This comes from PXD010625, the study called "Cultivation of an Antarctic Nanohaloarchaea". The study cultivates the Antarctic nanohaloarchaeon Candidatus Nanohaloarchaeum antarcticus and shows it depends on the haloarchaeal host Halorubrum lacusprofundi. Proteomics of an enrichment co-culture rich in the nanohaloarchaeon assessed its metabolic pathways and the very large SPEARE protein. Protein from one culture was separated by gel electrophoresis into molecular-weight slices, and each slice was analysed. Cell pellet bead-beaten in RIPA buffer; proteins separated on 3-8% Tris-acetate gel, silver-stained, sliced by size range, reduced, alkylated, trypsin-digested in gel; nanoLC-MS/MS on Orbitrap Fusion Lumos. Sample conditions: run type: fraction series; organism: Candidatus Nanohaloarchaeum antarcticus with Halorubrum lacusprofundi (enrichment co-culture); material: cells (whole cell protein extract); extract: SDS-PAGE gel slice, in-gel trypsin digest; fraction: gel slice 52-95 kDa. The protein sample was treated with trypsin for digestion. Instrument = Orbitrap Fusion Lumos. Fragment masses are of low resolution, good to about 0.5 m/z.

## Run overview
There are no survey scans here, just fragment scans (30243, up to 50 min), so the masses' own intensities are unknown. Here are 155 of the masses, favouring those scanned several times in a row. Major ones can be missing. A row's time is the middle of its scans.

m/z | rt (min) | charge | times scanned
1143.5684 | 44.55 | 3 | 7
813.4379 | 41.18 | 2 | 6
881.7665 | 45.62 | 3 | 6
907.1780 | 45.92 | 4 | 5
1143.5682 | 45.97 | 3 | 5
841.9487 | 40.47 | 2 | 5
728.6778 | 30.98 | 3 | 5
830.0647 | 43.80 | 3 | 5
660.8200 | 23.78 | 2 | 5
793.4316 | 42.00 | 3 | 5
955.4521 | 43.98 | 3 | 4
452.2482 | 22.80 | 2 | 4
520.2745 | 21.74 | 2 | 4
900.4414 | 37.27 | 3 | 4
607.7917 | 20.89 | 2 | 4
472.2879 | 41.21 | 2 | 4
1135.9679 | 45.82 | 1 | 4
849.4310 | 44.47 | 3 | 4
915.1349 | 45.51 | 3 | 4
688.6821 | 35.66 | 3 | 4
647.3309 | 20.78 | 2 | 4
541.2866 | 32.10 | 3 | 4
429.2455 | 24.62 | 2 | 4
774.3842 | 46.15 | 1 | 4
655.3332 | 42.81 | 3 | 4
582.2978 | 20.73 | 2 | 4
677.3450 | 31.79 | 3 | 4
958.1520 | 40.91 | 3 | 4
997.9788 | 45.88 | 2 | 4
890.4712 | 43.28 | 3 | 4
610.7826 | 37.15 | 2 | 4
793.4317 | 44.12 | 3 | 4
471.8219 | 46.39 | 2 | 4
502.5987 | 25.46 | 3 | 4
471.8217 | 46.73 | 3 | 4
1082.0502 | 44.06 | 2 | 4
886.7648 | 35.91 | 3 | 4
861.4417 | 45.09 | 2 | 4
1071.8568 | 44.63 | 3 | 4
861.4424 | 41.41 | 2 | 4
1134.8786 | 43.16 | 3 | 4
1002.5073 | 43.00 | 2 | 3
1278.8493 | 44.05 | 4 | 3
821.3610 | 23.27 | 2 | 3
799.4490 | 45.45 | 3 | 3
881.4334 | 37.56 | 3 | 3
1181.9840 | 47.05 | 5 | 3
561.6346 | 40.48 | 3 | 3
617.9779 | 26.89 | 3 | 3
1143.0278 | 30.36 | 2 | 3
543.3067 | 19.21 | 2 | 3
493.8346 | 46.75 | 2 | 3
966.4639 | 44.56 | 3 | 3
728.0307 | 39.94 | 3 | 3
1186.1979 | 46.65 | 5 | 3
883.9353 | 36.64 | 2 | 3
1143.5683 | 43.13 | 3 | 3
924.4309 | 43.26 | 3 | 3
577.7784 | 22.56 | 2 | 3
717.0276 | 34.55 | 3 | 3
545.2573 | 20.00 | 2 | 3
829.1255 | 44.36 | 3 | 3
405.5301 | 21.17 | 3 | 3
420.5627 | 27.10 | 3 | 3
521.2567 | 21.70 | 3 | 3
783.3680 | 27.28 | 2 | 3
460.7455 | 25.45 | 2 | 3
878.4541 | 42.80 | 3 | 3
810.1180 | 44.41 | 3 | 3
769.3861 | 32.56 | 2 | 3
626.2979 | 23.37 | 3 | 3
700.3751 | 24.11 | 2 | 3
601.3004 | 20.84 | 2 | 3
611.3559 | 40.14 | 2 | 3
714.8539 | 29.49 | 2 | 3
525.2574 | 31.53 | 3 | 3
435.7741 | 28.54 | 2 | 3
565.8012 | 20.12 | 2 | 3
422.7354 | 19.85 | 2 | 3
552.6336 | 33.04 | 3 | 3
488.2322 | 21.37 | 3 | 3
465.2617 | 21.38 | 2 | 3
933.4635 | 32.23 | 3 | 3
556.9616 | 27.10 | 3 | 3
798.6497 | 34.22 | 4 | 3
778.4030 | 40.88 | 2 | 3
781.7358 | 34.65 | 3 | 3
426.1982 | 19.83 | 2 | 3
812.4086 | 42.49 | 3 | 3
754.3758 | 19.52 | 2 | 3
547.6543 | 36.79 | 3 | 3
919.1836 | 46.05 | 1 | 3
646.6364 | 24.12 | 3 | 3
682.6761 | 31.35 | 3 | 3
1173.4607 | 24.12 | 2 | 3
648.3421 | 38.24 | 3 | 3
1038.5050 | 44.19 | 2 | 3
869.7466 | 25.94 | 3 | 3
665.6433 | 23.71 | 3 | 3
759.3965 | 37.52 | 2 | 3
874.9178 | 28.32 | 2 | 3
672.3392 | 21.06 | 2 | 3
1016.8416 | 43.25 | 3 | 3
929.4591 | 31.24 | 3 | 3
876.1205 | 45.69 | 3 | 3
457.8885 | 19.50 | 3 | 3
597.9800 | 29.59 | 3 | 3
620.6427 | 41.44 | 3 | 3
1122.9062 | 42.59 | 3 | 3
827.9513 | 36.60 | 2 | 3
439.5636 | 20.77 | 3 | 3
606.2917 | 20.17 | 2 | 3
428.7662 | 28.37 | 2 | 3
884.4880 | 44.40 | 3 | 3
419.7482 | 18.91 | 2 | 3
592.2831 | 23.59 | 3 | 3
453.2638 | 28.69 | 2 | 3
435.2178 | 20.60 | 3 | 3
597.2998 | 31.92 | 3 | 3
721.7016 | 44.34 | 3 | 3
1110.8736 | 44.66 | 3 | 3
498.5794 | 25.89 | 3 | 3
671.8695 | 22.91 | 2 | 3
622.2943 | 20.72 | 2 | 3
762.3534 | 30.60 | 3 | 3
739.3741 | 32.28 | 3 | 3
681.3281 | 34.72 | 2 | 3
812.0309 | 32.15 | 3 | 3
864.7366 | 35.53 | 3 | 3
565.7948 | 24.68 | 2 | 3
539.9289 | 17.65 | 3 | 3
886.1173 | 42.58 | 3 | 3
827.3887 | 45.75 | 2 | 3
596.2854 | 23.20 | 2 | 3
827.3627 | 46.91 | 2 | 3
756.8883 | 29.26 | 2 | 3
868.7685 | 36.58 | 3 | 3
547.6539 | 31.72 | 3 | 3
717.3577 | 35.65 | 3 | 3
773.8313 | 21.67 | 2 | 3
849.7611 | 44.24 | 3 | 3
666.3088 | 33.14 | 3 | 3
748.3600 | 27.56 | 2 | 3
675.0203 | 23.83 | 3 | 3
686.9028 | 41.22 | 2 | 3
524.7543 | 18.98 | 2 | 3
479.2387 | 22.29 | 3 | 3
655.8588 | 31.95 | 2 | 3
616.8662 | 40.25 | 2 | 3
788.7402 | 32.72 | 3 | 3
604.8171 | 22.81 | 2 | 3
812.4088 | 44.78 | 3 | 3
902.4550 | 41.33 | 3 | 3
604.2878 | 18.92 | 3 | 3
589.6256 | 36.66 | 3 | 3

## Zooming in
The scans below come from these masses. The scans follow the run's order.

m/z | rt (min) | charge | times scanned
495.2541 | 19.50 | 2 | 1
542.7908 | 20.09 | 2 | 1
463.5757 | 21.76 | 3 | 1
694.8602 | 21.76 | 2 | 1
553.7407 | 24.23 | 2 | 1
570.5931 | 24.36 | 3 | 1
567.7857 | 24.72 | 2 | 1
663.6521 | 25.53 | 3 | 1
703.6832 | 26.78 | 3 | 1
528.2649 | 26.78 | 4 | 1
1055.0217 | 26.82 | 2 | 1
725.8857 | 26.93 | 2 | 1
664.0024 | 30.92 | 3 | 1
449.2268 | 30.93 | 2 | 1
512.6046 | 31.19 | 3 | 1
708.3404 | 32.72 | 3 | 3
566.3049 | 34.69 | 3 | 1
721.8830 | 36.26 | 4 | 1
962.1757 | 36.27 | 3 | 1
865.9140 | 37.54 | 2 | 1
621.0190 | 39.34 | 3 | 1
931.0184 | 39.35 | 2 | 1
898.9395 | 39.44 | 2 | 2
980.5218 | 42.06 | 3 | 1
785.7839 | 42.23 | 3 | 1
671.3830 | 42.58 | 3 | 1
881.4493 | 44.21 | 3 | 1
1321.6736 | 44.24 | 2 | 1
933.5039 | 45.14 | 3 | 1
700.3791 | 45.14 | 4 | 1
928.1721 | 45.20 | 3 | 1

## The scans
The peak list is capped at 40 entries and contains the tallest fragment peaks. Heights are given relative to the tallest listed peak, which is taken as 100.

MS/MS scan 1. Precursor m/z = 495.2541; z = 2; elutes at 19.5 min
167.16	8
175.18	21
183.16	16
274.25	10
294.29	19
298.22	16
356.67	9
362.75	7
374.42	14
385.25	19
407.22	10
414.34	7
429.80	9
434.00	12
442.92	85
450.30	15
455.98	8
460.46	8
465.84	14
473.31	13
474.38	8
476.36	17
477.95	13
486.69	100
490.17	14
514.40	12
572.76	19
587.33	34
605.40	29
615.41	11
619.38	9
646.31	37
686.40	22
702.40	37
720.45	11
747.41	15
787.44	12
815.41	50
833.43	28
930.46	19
Top hit: RLDETAER (confidence 99%)
Peak annotations:
- 175.18: y1
- 476.36: y4
- 605.40: y5
- 720.45: y6
- 833.43: y7
- 385.25: b3
- 514.40: b4
- 615.41: b5
- 686.40: b6
- 815.41: b7
- 787.44: a7
- 587.33: a5 or y5-H2O
- 486.69: prec-H2O^2+

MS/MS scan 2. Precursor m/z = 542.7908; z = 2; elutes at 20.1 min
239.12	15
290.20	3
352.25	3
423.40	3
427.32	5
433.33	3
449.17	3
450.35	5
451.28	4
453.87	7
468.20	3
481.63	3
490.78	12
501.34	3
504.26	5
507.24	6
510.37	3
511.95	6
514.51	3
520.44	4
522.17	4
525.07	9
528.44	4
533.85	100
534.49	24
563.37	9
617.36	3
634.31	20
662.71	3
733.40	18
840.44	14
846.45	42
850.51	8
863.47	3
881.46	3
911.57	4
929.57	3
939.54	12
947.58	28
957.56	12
Top hit: HTLVAGGTGSGK (confidence 99%)
Peak annotations:
- 449.17: y5
- 563.37: y7
- 634.31: y8
- 733.40: y9
- 846.45: y10
- 947.58: y11
- 239.12: b2
- 352.25: b3
- 451.28: b4
- 522.17: b5
- 881.46: b10
- 617.36: y8-NH3
- 929.57: y11-H2O
- 433.33: b4-H2O
- 504.26: b5-H2O
- 863.47: b10-H2O
- 423.40: a4
- 533.85: prec-H2O^2+

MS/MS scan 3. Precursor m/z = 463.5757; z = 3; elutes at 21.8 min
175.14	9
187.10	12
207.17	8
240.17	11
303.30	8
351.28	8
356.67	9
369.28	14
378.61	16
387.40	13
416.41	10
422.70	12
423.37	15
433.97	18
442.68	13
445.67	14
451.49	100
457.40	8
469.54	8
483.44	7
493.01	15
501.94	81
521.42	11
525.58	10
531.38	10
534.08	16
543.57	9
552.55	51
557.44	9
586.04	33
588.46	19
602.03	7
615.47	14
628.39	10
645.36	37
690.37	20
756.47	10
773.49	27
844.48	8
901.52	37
Top hit: EGVTTGAQNDIKR (confidence 99%)
Peak annotations:
- 175.14: y1
- 303.30: y2
- 416.41: y3
- 531.38: y4
- 645.36: y5
- 773.49: y6
- 387.40: y6^2+
- 844.48: y7
- 422.70: y7^2+
- 901.52: y8
- 451.49: y8^2+
- 501.94: y9^2+
- 552.55: y10^2+
- 602.03: y11^2+
- 187.10: b2
- 628.39: y5-NH3
- 756.47: y6-NH3
- 493.01: y9-H2O^2+

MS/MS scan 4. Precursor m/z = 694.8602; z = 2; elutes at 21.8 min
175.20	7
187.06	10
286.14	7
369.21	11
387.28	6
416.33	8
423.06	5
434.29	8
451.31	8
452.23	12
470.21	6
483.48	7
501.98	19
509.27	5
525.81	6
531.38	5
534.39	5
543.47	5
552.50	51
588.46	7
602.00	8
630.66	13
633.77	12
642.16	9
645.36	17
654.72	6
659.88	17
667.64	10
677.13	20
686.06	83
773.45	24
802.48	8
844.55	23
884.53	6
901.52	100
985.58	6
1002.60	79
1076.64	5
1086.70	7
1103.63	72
The same neutral mass as scan 3, in a different charge state and at about the same time. Recurring here: that scan's y6, y7, y7^2+, y8, y8^2+, y9^2+, y10^2+ and y11^2+.
Top hit: EGVTTGAQNDIKR (confidence 99%)
Peak annotations:
- 175.20: y1
- 416.33: y3
- 531.38: y4
- 645.36: y5
- 773.45: y6
- 844.55: y7
- 423.06: y7^2+
- 901.52: y8
- 451.31: y8^2+
- 1002.60: y9
- 501.98: y9^2+
- 1103.63: y10
- 552.50: y10^2+
- 602.00: y11^2+
- 630.66: y12^2+
- 187.06: b2
- 286.14: b3
- 884.53: y8-NH3
- 985.58: y9-NH3
- 543.47: y10-H2O^2+
- 369.21: b4-H2O
- 470.21: b5-H2O
- 686.06: prec-H2O^2+

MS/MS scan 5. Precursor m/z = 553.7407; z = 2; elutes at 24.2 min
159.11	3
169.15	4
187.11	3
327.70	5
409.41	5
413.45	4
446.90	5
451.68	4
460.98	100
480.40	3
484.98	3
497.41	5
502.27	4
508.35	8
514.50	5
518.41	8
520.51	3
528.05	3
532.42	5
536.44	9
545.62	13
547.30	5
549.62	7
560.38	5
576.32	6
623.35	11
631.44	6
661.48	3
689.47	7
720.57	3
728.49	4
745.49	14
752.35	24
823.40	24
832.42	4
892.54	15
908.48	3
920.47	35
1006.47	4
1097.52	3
Top hit: GEPAEDGFER (confidence 95%)
Peak annotations:
- 508.35: y4
- 623.35: y5
- 752.35: y6
- 823.40: y7
- 920.47: y8
- 460.98: y8^2+
- 187.11: b2
- 169.15: b2-H2O
- 159.11: a2
- 545.62: prec-NH3^2+

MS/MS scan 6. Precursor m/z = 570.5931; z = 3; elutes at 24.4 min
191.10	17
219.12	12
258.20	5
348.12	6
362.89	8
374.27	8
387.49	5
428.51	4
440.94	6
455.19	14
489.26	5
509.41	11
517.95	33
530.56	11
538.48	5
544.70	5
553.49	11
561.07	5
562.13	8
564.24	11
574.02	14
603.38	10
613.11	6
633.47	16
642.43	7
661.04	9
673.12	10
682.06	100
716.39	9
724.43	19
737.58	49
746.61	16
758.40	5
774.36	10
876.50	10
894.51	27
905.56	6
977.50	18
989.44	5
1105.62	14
Top hit: SMEPC[+57.0215]KTC[+57.0215]INDAGVK (confidence 99%)
Peak annotations:
- 374.27: y4
- 603.38: y6
- 716.39: y7
- 876.50: y8
- 977.50: y9
- 1105.62: y10
- 553.49: y10^2+
- 633.47: y11^2+
- 682.06: y12^2+
- 455.19: y12^3+
- 746.61: y13^2+
- 219.12: b2
- 348.12: b3
- 737.58: y13-H2O^2+
- 191.10: a2

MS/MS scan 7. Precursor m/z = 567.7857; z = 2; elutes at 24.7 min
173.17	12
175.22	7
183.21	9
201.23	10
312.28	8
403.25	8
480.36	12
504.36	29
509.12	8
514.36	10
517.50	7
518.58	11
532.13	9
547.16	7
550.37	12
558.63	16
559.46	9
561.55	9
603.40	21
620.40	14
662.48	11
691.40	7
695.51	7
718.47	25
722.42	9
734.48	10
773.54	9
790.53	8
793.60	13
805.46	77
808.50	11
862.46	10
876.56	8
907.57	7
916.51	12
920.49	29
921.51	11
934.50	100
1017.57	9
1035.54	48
Top hit: VTESDVTIDR (confidence 99%)
Peak annotations:
- 175.22: y1
- 403.25: y3
- 504.36: y4
- 603.40: y5
- 718.47: y6
- 805.46: y7
- 934.50: y8
- 1035.54: y9
- 518.58: y9^2+
- 201.23: b2
- 532.13: b5
- 916.51: y8-H2O
- 1017.57: y9-H2O
- 183.21: b2-H2O
- 312.28: b3-H2O
- 173.17: a2

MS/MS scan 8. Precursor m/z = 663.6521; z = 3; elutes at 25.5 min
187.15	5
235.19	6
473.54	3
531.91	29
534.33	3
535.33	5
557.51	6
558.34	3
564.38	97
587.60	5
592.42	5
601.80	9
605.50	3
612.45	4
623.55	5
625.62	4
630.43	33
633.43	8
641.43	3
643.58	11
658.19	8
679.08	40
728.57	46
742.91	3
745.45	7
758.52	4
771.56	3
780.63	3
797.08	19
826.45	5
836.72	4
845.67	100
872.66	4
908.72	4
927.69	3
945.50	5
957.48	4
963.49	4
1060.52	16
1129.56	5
Top hit: DALPHVAGDRPDDPAATDR (confidence 99%)
Peak annotations:
- 630.43: y6
- 745.45: y7
- 957.48: y9
- 557.51: y10^2+
- 643.58: y12^2+
- 679.08: y13^2+
- 728.57: y14^2+
- 797.08: y15^2+
- 531.91: y15^3+
- 845.67: y16^2+
- 564.38: y16^3+
- 601.80: y17^3+
- 187.15: b2
- 534.33: b5
- 633.43: b6
- 1129.56: b11
- 612.45: y6-H2O

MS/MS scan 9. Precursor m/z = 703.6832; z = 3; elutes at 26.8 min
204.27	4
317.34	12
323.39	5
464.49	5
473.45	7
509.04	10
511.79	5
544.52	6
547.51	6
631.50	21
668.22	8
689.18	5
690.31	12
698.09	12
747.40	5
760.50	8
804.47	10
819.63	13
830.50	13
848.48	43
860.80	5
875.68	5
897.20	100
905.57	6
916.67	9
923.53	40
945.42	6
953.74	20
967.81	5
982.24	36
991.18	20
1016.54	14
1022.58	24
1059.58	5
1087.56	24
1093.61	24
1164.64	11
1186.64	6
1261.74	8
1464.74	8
Top hit: AFERADGTPAAVYDRGDLGK (confidence 99%)
Peak annotations:
- 204.27: y2
- 317.34: y3
- 323.39: y6^2+
- 760.50: y7
- 923.53: y8
- 1022.58: y9
- 511.79: y9^2+
- 1093.61: y10
- 547.51: y10^2+
- 1164.64: y11
- 1261.74: y12
- 631.50: y12^2+
- 690.31: b6
- 747.40: b7
- 848.48: b8
- 945.42: b9
- 473.45: b9^2+
- 1016.54: b10
- 509.04: b10^2+
- 1087.56: b11
- 544.52: b11^2+
- 1186.64: b12
- 1464.74: b14
- 897.20: b17^2+
- 953.74: b18^2+
- 982.24: b19^2+
- 905.57: y8-H2O
- 1059.58: a11
- 830.50: b16-H2O^2+ or b8-H2O
- 698.09: prec-H2O^3+

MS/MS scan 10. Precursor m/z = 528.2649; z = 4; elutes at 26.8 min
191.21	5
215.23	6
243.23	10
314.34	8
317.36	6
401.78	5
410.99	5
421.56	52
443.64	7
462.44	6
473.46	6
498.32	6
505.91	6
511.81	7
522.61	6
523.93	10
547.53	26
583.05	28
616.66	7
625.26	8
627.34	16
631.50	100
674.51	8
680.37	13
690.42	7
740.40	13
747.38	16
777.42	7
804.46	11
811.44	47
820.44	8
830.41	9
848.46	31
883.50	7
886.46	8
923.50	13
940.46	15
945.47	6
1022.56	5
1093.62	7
Top hit: AFERADGTPAAVYDRGDLGK via the M+1 peak (confidence 90%)
Peak annotations:
- 317.36: y3
- 923.50: y8
- 462.44: y8^2+
- 1022.56: y9
- 511.81: y9^2+
- 1093.62: y10
- 547.53: y10^2+
- 583.05: y11^2+
- 631.50: y12^2+
- 421.56: y12^3+
- 680.37: y19^3+
- 690.42: b6
- 747.38: b7
- 848.46: b8
- 945.47: b9
- 473.46: b9^2+
- 627.34: y6-H2O
- 191.21: a2
- 820.44: a8
- 830.41: b8-H2O or b16-H2O^2+
- 523.93: prec-H2O^4+

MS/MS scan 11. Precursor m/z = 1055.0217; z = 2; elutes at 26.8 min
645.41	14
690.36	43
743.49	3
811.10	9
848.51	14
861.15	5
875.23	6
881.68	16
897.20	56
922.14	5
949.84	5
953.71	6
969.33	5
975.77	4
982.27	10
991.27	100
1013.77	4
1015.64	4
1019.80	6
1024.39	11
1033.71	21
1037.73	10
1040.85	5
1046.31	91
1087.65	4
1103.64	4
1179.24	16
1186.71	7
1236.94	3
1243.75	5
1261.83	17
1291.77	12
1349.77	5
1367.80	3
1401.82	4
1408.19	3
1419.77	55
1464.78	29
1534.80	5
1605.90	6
The same neutral mass as scan 9, in a different charge state and at about the same time. Shared peaks include that scan's b6, b8, b11, b12, b14, b17^2+, b19^2+ and y12.
Top hit: AFERADGTPAAVYDRGDLGK (confidence 99%)
Peak annotations:
- 645.41: y6
- 1261.83: y12
- 1419.77: y14
- 1534.80: y15
- 1605.90: y16
- 881.68: y17^2+
- 1019.80: y19^2+
- 690.36: b6
- 848.51: b8
- 1087.65: b11
- 1186.71: b12
- 1349.77: b13
- 1464.78: b14
- 811.10: b15^2+
- 897.20: b17^2+
- 982.27: b19^2+
- 743.49: y7-NH3
- 1243.75: y12-H2O
- 1401.82: y14-H2O
- 1046.31: prec-H2O^2+

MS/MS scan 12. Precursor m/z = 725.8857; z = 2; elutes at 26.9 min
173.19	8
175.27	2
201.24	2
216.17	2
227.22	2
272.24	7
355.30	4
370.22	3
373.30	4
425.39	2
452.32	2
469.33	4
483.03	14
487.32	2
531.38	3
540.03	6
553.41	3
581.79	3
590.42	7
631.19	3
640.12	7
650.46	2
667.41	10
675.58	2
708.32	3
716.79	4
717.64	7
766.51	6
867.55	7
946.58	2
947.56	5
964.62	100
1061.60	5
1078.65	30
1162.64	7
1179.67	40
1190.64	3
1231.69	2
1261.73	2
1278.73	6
Top hit: TAVTNPTVNSYKR (confidence 99%)
Peak annotations:
- 175.27: y1
- 553.41: y4
- 667.41: y5
- 867.55: y7
- 964.62: y8
- 483.03: y8^2+
- 1078.65: y9
- 540.03: y9^2+
- 1179.67: y10
- 590.42: y10^2+
- 1278.73: y11
- 640.12: y11^2+
- 675.58: y12^2+
- 173.19: b2
- 272.24: b3
- 373.30: b4
- 487.32: b5
- 650.46: y5-NH3
- 425.39: y7-H2O^2+
- 946.58: y8-H2O
- 947.56: y8-NH3
- 1061.60: y9-NH3
- 1162.64: y10-NH3
- 1261.73: y11-NH3
- 355.30: b4-H2O
- 469.33: b5-H2O

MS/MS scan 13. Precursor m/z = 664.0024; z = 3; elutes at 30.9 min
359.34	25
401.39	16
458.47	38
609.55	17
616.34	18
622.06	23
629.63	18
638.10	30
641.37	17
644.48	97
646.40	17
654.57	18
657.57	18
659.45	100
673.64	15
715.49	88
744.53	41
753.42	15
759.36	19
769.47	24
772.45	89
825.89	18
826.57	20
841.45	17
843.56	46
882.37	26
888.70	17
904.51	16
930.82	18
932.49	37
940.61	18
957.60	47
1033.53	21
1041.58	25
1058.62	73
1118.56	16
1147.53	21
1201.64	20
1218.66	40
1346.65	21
Top hit: ERATSNIC[+57.0215]TNQAWVALR (confidence 99%)
Peak annotations:
- 359.34: y3
- 458.47: y4
- 644.48: y5
- 715.49: y6
- 843.56: y7
- 957.60: y8
- 1058.62: y9
- 1218.66: y10
- 659.45: b6
- 772.45: b7
- 932.49: b8
- 1033.53: b9
- 1147.53: b10
- 1346.65: b12
- 826.57: y7-NH3
- 940.61: y8-NH3
- 1041.58: y9-NH3
- 1201.64: y10-NH3
- 657.57: y11-H2O^2+
- 641.37: b6-H2O

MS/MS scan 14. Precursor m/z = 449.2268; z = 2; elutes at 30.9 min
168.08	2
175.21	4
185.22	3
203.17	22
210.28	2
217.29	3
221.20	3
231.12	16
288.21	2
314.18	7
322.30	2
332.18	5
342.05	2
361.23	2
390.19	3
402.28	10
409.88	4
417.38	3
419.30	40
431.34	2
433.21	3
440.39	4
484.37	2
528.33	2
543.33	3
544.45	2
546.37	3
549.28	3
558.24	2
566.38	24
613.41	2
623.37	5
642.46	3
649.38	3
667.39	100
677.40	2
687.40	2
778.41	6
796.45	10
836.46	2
Top hit: not identified

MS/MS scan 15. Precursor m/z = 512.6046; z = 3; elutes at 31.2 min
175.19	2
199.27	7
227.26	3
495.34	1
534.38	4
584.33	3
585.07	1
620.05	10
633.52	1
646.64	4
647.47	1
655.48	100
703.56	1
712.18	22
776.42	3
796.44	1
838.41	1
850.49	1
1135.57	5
Top hit: IIAATNRFDMLDR (confidence 99%)
Peak annotations:
- 175.19: y1
- 534.38: y4
- 796.44: y6
- 620.05: y10^2+
- 655.48: y11^2+
- 712.18: y12^2+
- 227.26: b2
- 646.64: y11-H2O^2+
- 199.27: a2

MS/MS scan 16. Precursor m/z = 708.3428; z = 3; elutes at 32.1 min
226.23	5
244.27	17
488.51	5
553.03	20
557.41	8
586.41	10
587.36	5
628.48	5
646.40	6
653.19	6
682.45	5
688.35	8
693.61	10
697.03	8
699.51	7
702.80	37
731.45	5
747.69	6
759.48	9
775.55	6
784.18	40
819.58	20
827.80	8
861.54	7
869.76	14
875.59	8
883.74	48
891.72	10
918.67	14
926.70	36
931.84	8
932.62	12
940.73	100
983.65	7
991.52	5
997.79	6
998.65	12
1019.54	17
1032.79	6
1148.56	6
Top hit: RMWATIMEERFDAQNPK (confidence 99%)
Peak annotations:
- 244.27: y2
- 557.41: y5
- 488.51: y8^2+
- 553.03: y9^2+
- 918.67: y15^2+
- 646.40: b5
- 759.48: b6
- 1019.54: b8
- 1148.56: b9
- 653.19: b10^2+
- 784.18: b12^2+
- 883.74: b14^2+
- 940.73: b15^2+
- 226.23: y2-H2O
- 628.48: b5-H2O
- 819.58: y7 or b13^2+
- 702.80: prec-H2O^3+

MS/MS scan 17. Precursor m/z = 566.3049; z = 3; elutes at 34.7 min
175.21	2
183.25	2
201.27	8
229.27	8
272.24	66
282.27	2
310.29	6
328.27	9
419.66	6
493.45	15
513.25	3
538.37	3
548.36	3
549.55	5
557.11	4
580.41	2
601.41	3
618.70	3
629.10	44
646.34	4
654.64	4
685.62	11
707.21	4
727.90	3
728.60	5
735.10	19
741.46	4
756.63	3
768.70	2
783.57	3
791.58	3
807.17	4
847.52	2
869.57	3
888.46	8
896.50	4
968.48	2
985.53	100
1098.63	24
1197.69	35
Top hit: EVVLPFDRLPGSDPR (confidence 99%)
Peak annotations:
- 175.21: y1
- 272.24: y2
- 741.46: y7
- 580.41: y10^2+
- 629.10: y11^2+
- 685.62: y12^2+
- 735.10: y13^2+
- 229.27: b2
- 328.27: b3
- 538.37: b5
- 513.25: y5-H2O
- 310.29: b3-H2O
- 201.27: a2

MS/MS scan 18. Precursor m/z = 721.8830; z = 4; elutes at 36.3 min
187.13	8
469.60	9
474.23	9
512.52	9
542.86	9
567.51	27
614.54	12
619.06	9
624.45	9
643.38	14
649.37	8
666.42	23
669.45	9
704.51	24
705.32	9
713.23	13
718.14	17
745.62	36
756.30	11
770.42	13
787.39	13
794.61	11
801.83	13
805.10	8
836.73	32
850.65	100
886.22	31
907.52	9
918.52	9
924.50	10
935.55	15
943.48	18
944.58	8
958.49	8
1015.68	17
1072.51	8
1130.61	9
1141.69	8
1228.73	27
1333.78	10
Top hit: TILGELNGGC[+57.0215]VAPIGVSALVQGEHVHTR (confidence 90%)
Peak annotations:
- 512.52: y4
- 649.37: y5
- 1333.78: y12
- 745.62: y14^2+
- 801.83: y15^2+
- 850.65: y16^2+
- 567.51: y16^3+
- 886.22: y17^2+
- 935.55: y18^2+
- 1072.51: y21^2+
- 1228.73: y11-H2O
- 187.13: a2
- 770.42: a8
- 1015.68: y19^2+ or b10

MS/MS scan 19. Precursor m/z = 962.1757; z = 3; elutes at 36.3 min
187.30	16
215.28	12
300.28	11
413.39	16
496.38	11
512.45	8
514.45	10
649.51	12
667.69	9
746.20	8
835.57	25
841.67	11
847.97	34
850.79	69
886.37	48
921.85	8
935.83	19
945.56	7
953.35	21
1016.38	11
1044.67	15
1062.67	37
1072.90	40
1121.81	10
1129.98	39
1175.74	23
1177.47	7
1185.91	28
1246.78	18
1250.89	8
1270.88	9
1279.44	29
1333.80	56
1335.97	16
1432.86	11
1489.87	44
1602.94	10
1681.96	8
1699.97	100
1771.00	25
Same neutral mass as scan 18, in a different charge state and at about the same time. Recurring here: that scan's y4, y5, y12, y16^2+, y17^2+, y18^2+ and y21^2+.
Top hit: TILGELNGGC[+57.0215]VAPIGVSALVQGEHVHTR (confidence 99%)
Peak annotations:
- 413.39: y3
- 512.45: y4
- 649.51: y5
- 835.57: y7
- 1062.67: y9
- 1175.74: y10
- 1246.78: y11
- 1333.80: y12
- 667.69: y12^2+
- 1432.86: y13
- 1489.87: y14
- 1602.94: y15
- 1699.97: y16
- 850.79: y16^2+
- 1771.00: y17
- 886.37: y17^2+
- 935.83: y18^2+
- 1072.90: y21^2+
- 1129.98: y22^2+
- 1250.89: y24^2+
- 1279.44: y25^2+
- 1335.97: y26^2+
- 215.28: b2
- 514.45: b5
- 945.56: y8-H2O
- 841.67: y16-H2O^2+
- 1177.47: y23-H2O^2+
- 496.38: b5-H2O
- 187.30: a2
- 300.28: a3
- 1681.96: a18 or y16-H2O

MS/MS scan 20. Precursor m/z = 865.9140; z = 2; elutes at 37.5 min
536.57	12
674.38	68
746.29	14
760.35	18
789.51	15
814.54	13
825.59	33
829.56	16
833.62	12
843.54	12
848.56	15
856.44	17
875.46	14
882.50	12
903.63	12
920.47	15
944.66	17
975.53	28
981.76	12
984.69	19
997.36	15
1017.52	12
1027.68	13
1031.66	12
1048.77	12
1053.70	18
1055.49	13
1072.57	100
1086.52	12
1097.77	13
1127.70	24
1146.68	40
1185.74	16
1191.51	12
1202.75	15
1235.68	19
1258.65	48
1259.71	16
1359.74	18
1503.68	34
Top hit: ILGSTGEPWDPESWR via the M+1 peak (confidence 99%)
Peak annotations:
- 674.38: y5
- 789.51: y6
- 975.53: y7
- 1072.57: y8
- 1258.65: y10
- 1359.74: y11
- 1503.68: y13
- 856.44: prec-H2O^2+
- 1259.71: y10 M+1

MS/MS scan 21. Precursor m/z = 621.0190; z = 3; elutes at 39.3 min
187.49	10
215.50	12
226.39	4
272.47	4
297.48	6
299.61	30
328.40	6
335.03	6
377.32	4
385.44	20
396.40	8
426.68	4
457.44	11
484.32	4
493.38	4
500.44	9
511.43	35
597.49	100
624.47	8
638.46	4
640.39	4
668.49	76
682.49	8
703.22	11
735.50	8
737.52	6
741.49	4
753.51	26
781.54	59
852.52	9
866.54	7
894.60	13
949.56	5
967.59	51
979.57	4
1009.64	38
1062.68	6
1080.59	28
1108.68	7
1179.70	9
Top hit: TLLEPQAVDIIAPDLPR (confidence 99%)
Peak annotations:
- 385.44: y3
- 500.44: y4
- 299.61: y5^2+
- 668.49: y6
- 335.03: y6^2+
- 781.54: y7
- 894.60: y8
- 1009.64: y9
- 1108.68: y10
- 1179.70: y11
- 703.22: y13^2+
- 328.40: b3
- 457.44: b4
- 682.49: b6
- 753.51: b7
- 377.32: b7^2+
- 852.52: b8
- 426.68: b8^2+
- 967.59: b9
- 484.32: b9^2+
- 1080.59: b10
- 735.50: b7-H2O
- 949.56: b9-H2O
- 1062.68: b10-H2O
- 597.49: y5 or b11^2+

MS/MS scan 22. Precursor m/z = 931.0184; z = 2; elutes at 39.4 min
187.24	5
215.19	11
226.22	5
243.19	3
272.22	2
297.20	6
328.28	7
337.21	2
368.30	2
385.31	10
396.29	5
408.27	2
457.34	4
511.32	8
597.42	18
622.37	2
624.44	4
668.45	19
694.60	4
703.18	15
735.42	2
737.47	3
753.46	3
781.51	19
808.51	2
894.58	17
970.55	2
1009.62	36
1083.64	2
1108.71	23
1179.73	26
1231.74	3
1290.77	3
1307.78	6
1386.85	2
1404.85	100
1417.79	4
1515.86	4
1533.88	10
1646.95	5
Same neutral mass as scan 21, in a different charge state and at about the same time. Shared peaks include that scan's y3, y6, y7, y8, y9, y10, y11 and y13^2+.
Top hit: TLLEPQAVDIIAPDLPR (confidence 90%)
Peak annotations:
- 272.22: y2
- 385.31: y3
- 597.42: y5
- 668.45: y6
- 781.51: y7
- 894.58: y8
- 1009.62: y9
- 1108.71: y10
- 1179.73: y11
- 1307.78: y12
- 1404.85: y13
- 703.18: y13^2+
- 1533.88: y14
- 1646.95: y15
- 215.19: b2
- 328.28: b3
- 457.34: b4
- 753.46: b7
- 368.30: y3-NH3
- 1290.77: y12-NH3
- 1386.85: y13-H2O
- 1515.86: y14-H2O
- 735.42: b7-H2O
- 187.24: a2

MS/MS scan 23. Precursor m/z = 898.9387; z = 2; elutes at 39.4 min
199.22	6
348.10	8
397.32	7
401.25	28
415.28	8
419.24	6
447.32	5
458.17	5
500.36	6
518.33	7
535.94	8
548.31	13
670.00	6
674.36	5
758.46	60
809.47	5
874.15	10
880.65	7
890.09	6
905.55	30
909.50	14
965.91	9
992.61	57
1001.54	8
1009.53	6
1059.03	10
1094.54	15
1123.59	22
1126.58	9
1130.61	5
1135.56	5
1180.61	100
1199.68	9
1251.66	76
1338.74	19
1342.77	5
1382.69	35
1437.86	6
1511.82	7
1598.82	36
Top hit: VVSEMAGMSFPIFPER (confidence 99%)
Peak annotations:
- 401.25: y3
- 548.31: y4
- 758.46: y6
- 905.55: y7
- 992.61: y8
- 1123.59: y9
- 1180.61: y10
- 1251.66: y11
- 1382.69: y12
- 1511.82: y13
- 1598.82: y14
- 199.22: b2
- 415.28: b4
- 674.36: b7
- 397.32: b4-H2O
- 518.33: a5
- 890.09: prec-H2O^2+

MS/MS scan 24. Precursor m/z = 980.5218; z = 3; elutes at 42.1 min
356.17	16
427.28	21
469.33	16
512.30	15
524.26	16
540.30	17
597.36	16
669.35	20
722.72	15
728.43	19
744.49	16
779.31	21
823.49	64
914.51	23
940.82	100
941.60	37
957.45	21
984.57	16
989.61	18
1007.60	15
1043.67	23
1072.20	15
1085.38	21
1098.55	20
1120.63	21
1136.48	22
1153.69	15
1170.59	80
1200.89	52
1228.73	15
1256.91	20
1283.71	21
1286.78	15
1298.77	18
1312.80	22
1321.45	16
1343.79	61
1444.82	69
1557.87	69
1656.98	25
Top hit: APEEIETTLADLVLTGDQEGEIQKIVK (confidence 99%)
Peak annotations:
- 728.43: y6
- 914.51: y8
- 1043.67: y9
- 1286.78: y11
- 1343.79: y12
- 1444.82: y13
- 1557.87: y14
- 779.31: y14^2+
- 1656.98: y15
- 1136.48: y21^2+
- 1200.89: y22^2+
- 427.28: b4
- 540.30: b5
- 669.35: b6
- 984.57: b9
- 1170.59: b11
- 1283.71: b12
- 469.33: y4-H2O
- 597.36: y5-H2O
- 1153.69: y10-H2O
- 1312.80: y24-H2O^2+
- 512.30: a5

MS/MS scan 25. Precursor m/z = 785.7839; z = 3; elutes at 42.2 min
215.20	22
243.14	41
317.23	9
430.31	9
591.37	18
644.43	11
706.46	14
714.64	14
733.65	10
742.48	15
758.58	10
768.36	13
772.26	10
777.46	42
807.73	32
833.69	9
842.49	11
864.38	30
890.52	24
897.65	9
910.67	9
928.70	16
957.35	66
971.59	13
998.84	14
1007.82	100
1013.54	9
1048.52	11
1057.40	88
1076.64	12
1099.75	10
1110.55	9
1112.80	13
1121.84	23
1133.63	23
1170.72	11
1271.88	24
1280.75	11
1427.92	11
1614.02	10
Top hit: IEVTGELGEGVTAKDVILTIIGK (confidence 99%)
Peak annotations:
- 317.23: y3
- 430.31: y4
- 644.43: y6
- 971.59: y9
- 1099.75: y10
- 1170.72: y11
- 1271.88: y12
- 1427.92: y14
- 714.64: y14^2+
- 1614.02: y16
- 807.73: y16^2+
- 864.38: y17^2+
- 928.70: y18^2+
- 957.35: y19^2+
- 1007.82: y20^2+
- 1057.40: y21^2+
- 1121.84: y22^2+
- 243.14: b2
- 742.48: b7
- 1076.64: b21^2+
- 998.84: y20-H2O^2+
- 1112.80: y22-H2O^2+
- 215.20: a2

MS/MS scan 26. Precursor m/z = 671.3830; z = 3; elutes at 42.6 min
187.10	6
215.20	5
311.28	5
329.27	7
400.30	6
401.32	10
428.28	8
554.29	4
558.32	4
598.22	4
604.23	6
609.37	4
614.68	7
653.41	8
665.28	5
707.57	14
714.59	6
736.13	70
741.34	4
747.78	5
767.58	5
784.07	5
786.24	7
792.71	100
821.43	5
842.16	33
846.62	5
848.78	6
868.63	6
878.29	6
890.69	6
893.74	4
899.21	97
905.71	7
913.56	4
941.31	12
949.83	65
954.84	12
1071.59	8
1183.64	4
Top hit: ITNVIGWRLDEVVDLIR via the M+1 peak (confidence 99%)
Peak annotations:
- 401.32: y3
- 714.59: y6
- 1071.59: y9
- 614.68: y10^2+
- 707.57: y11^2+
- 736.13: y12^2+
- 792.71: y13^2+
- 842.16: y14^2+
- 899.21: y15^2+
- 949.83: y16^2+
- 215.20: b2
- 329.27: b3
- 428.28: b4
- 941.31: y16-NH3^2+
- 311.28: b3-H2O
- 187.10: a2
- 400.30: a4

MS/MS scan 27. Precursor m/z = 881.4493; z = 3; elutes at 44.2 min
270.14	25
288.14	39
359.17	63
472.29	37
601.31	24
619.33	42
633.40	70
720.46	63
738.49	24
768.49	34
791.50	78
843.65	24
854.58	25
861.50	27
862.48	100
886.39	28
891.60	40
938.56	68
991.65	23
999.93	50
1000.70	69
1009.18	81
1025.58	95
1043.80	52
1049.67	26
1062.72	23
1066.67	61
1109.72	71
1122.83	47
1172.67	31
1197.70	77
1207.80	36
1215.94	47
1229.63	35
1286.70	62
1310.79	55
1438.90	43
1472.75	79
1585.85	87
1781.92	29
Top hit: DTAAIFIEPVLGEGGFYAASPEFLK (confidence 99%)
Peak annotations:
- 633.40: y5
- 720.46: y6
- 791.50: y7
- 862.48: y8
- 1025.58: y9
- 1172.67: y10
- 1229.63: y11
- 1286.70: y12
- 1472.75: y14
- 1585.85: y15
- 1781.92: y17
- 891.60: y17^2+
- 288.14: b3
- 359.17: b4
- 472.29: b5
- 619.33: b6
- 861.50: b8
- 270.14: b3-H2O
- 601.31: b6-H2O
- 1109.72: b22-H2O^2+

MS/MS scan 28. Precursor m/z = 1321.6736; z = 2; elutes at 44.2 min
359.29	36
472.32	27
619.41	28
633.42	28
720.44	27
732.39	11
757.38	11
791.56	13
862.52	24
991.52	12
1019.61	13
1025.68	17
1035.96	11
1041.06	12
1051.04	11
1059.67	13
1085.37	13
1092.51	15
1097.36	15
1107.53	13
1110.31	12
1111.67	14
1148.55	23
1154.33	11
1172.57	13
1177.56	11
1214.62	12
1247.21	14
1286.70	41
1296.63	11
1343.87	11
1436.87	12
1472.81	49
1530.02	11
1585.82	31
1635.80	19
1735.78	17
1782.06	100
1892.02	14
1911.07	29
Same neutral mass as scan 27, in a different charge state and at about the same time. The peaks in common include scan 27's y7, y8, y9, y10, y12, y14, y15 and y17.
Top hit: DTAAIFIEPVLGEGGFYAASPEFLK (confidence 99%)
Peak annotations:
- 633.42: y5
- 720.44: y6
- 791.56: y7
- 862.52: y8
- 1025.68: y9
- 1172.57: y10
- 1286.70: y12
- 1472.81: y14
- 1585.82: y15
- 1782.06: y17
- 1911.07: y18
- 359.29: b4
- 472.32: b5
- 619.41: b6
- 732.39: b7

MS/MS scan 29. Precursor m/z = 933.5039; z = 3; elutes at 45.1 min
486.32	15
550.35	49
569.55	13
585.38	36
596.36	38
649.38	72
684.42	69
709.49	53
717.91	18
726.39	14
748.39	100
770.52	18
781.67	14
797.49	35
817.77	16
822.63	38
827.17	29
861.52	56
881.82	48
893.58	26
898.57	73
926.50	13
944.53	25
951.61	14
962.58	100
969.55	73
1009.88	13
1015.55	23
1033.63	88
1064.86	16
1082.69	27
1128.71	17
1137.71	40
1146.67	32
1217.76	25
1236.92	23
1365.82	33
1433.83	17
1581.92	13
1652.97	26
Top hit: SGKPLLIIAEDVESEALATLVVNNM[+15.9949]R (confidence 99%)
Peak annotations:
- 550.35: y4
- 649.38: y5
- 748.39: y6
- 861.52: y7
- 962.58: y8
- 1033.63: y9
- 1146.67: y10
- 1217.76: y11
- 1433.83: y13
- 596.36: b6
- 709.49: b7
- 822.63: b8
- 893.58: b9
- 1137.71: b11
- 569.55: b11^2+
- 1236.92: b12
- 1365.82: b13
- 1581.92: b15
- 1652.97: b16
- 827.17: b16^2+
- 969.55: b19^2+
- 1015.55: y9-H2O
- 1128.71: y10-H2O
- 944.53: y8-H2O or y17-H2O^2+

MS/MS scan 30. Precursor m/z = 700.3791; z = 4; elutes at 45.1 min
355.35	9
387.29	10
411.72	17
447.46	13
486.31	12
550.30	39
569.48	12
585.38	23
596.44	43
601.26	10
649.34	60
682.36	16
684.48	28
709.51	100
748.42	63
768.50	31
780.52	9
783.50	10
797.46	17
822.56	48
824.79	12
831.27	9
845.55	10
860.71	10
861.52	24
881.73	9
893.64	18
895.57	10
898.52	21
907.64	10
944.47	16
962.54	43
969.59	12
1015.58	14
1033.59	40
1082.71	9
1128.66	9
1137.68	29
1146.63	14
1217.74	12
The same neutral mass as scan 29, at another charge and at about the same time. Recurring here: that scan's y4, y5, y6, y7, y8, y9, y10 and y11.
Top hit: SGKPLLIIAEDVESEALATLVVNNM[+15.9949]R (confidence 99%)
Peak annotations:
- 550.30: y4
- 649.34: y5
- 748.42: y6
- 861.52: y7
- 962.54: y8
- 1033.59: y9
- 1146.63: y10
- 1217.74: y11
- 596.44: b6
- 709.51: b7
- 355.35: b7^2+
- 822.56: b8
- 411.72: b8^2+
- 893.64: b9
- 447.46: b9^2+
- 1137.68: b11
- 569.48: b11^2+
- 969.59: b19^2+
- 1015.58: y9-H2O
- 1128.66: y10-H2O
- 944.47: y17-H2O^2+ or y8-H2O

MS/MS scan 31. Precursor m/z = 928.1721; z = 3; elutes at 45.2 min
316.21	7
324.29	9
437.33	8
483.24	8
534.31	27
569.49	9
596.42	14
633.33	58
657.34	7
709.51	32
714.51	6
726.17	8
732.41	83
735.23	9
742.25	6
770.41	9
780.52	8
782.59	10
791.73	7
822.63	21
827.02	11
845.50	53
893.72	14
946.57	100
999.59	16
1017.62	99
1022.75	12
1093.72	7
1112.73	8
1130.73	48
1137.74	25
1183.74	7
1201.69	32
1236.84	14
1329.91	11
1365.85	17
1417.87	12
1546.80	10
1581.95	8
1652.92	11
Compared with scan 30, this peptide measures about 15.99 Da lighter. Shared peaks include scan 30's b6, b8, b9, b11 and b11^2+. Moved by the same mass: scan 30's y4 to 534.31, y5 to 633.33, y6 to 732.41, y7 to 845.50, y8 to 946.57.
Top hit: SGKPLLIIAEDVESEALATLVVNNMR (confidence 99%)
Peak annotations:
- 534.31: y4
- 633.33: y5
- 732.41: y6
- 845.50: y7
- 946.57: y8
- 1017.62: y9
- 1130.73: y10
- 1201.69: y11
- 1417.87: y13
- 1546.80: y14
- 483.24: b5
- 596.42: b6
- 822.63: b8
- 893.72: b9
- 1022.75: b10
- 1137.74: b11
- 569.49: b11^2+
- 1236.84: b12
- 1365.85: b13
- 1581.95: b15
- 791.73: b15^2+
- 1652.92: b16
- 827.02: b16^2+
- 714.51: y6-H2O
- 999.59: y9-H2O
- 1112.73: y10-H2O
- 1183.74: y11-H2O
- 782.59: b15-H2O^2+
- 709.51: b7 or y13^2+

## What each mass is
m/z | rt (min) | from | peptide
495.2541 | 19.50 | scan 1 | RLDETAER
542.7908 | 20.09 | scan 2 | HTLVAGGTGSGK
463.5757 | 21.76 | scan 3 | EGVTTGAQNDIKR
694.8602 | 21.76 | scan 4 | EGVTTGAQNDIKR
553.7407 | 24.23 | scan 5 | GEPAEDGFER
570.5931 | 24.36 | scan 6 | SMEPC[+57.0215]KTC[+57.0215]INDAGVK
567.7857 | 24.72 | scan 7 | VTESDVTIDR
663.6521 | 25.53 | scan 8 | DALPHVAGDRPDDPAATDR
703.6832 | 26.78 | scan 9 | AFERADGTPAAVYDRGDLGK
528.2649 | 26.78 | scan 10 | AFERADGTPAAVYDRGDLGK via the M+1 peak
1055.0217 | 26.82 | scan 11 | AFERADGTPAAVYDRGDLGK
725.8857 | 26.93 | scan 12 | TAVTNPTVNSYKR
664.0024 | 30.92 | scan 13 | ERATSNIC[+57.0215]TNQAWVALR
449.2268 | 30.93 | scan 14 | unlabelled
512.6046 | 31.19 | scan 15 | IIAATNRFDMLDR
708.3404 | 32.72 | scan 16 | RMWATIMEERFDAQNPK
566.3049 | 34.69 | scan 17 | EVVLPFDRLPGSDPR
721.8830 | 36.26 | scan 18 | TILGELNGGC[+57.0215]VAPIGVSALVQGEHVHTR
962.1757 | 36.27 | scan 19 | TILGELNGGC[+57.0215]VAPIGVSALVQGEHVHTR
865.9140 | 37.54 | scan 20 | ILGSTGEPWDPESWR via the M+1 peak
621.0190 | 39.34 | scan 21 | TLLEPQAVDIIAPDLPR
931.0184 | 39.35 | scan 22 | TLLEPQAVDIIAPDLPR
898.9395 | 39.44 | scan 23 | VVSEMAGMSFPIFPER
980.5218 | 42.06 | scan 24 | APEEIETTLADLVLTGDQEGEIQKIVK
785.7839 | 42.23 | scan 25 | IEVTGELGEGVTAKDVILTIIGK
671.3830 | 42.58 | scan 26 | ITNVIGWRLDEVVDLIR via the M+1 peak
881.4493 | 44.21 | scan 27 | DTAAIFIEPVLGEGGFYAASPEFLK
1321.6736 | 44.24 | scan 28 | DTAAIFIEPVLGEGGFYAASPEFLK
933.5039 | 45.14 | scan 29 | SGKPLLIIAEDVESEALATLVVNNM[+15.9949]R
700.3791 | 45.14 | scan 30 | SGKPLLIIAEDVESEALATLVVNNM[+15.9949]R
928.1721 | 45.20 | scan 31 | SGKPLLIIAEDVESEALATLVVNNMR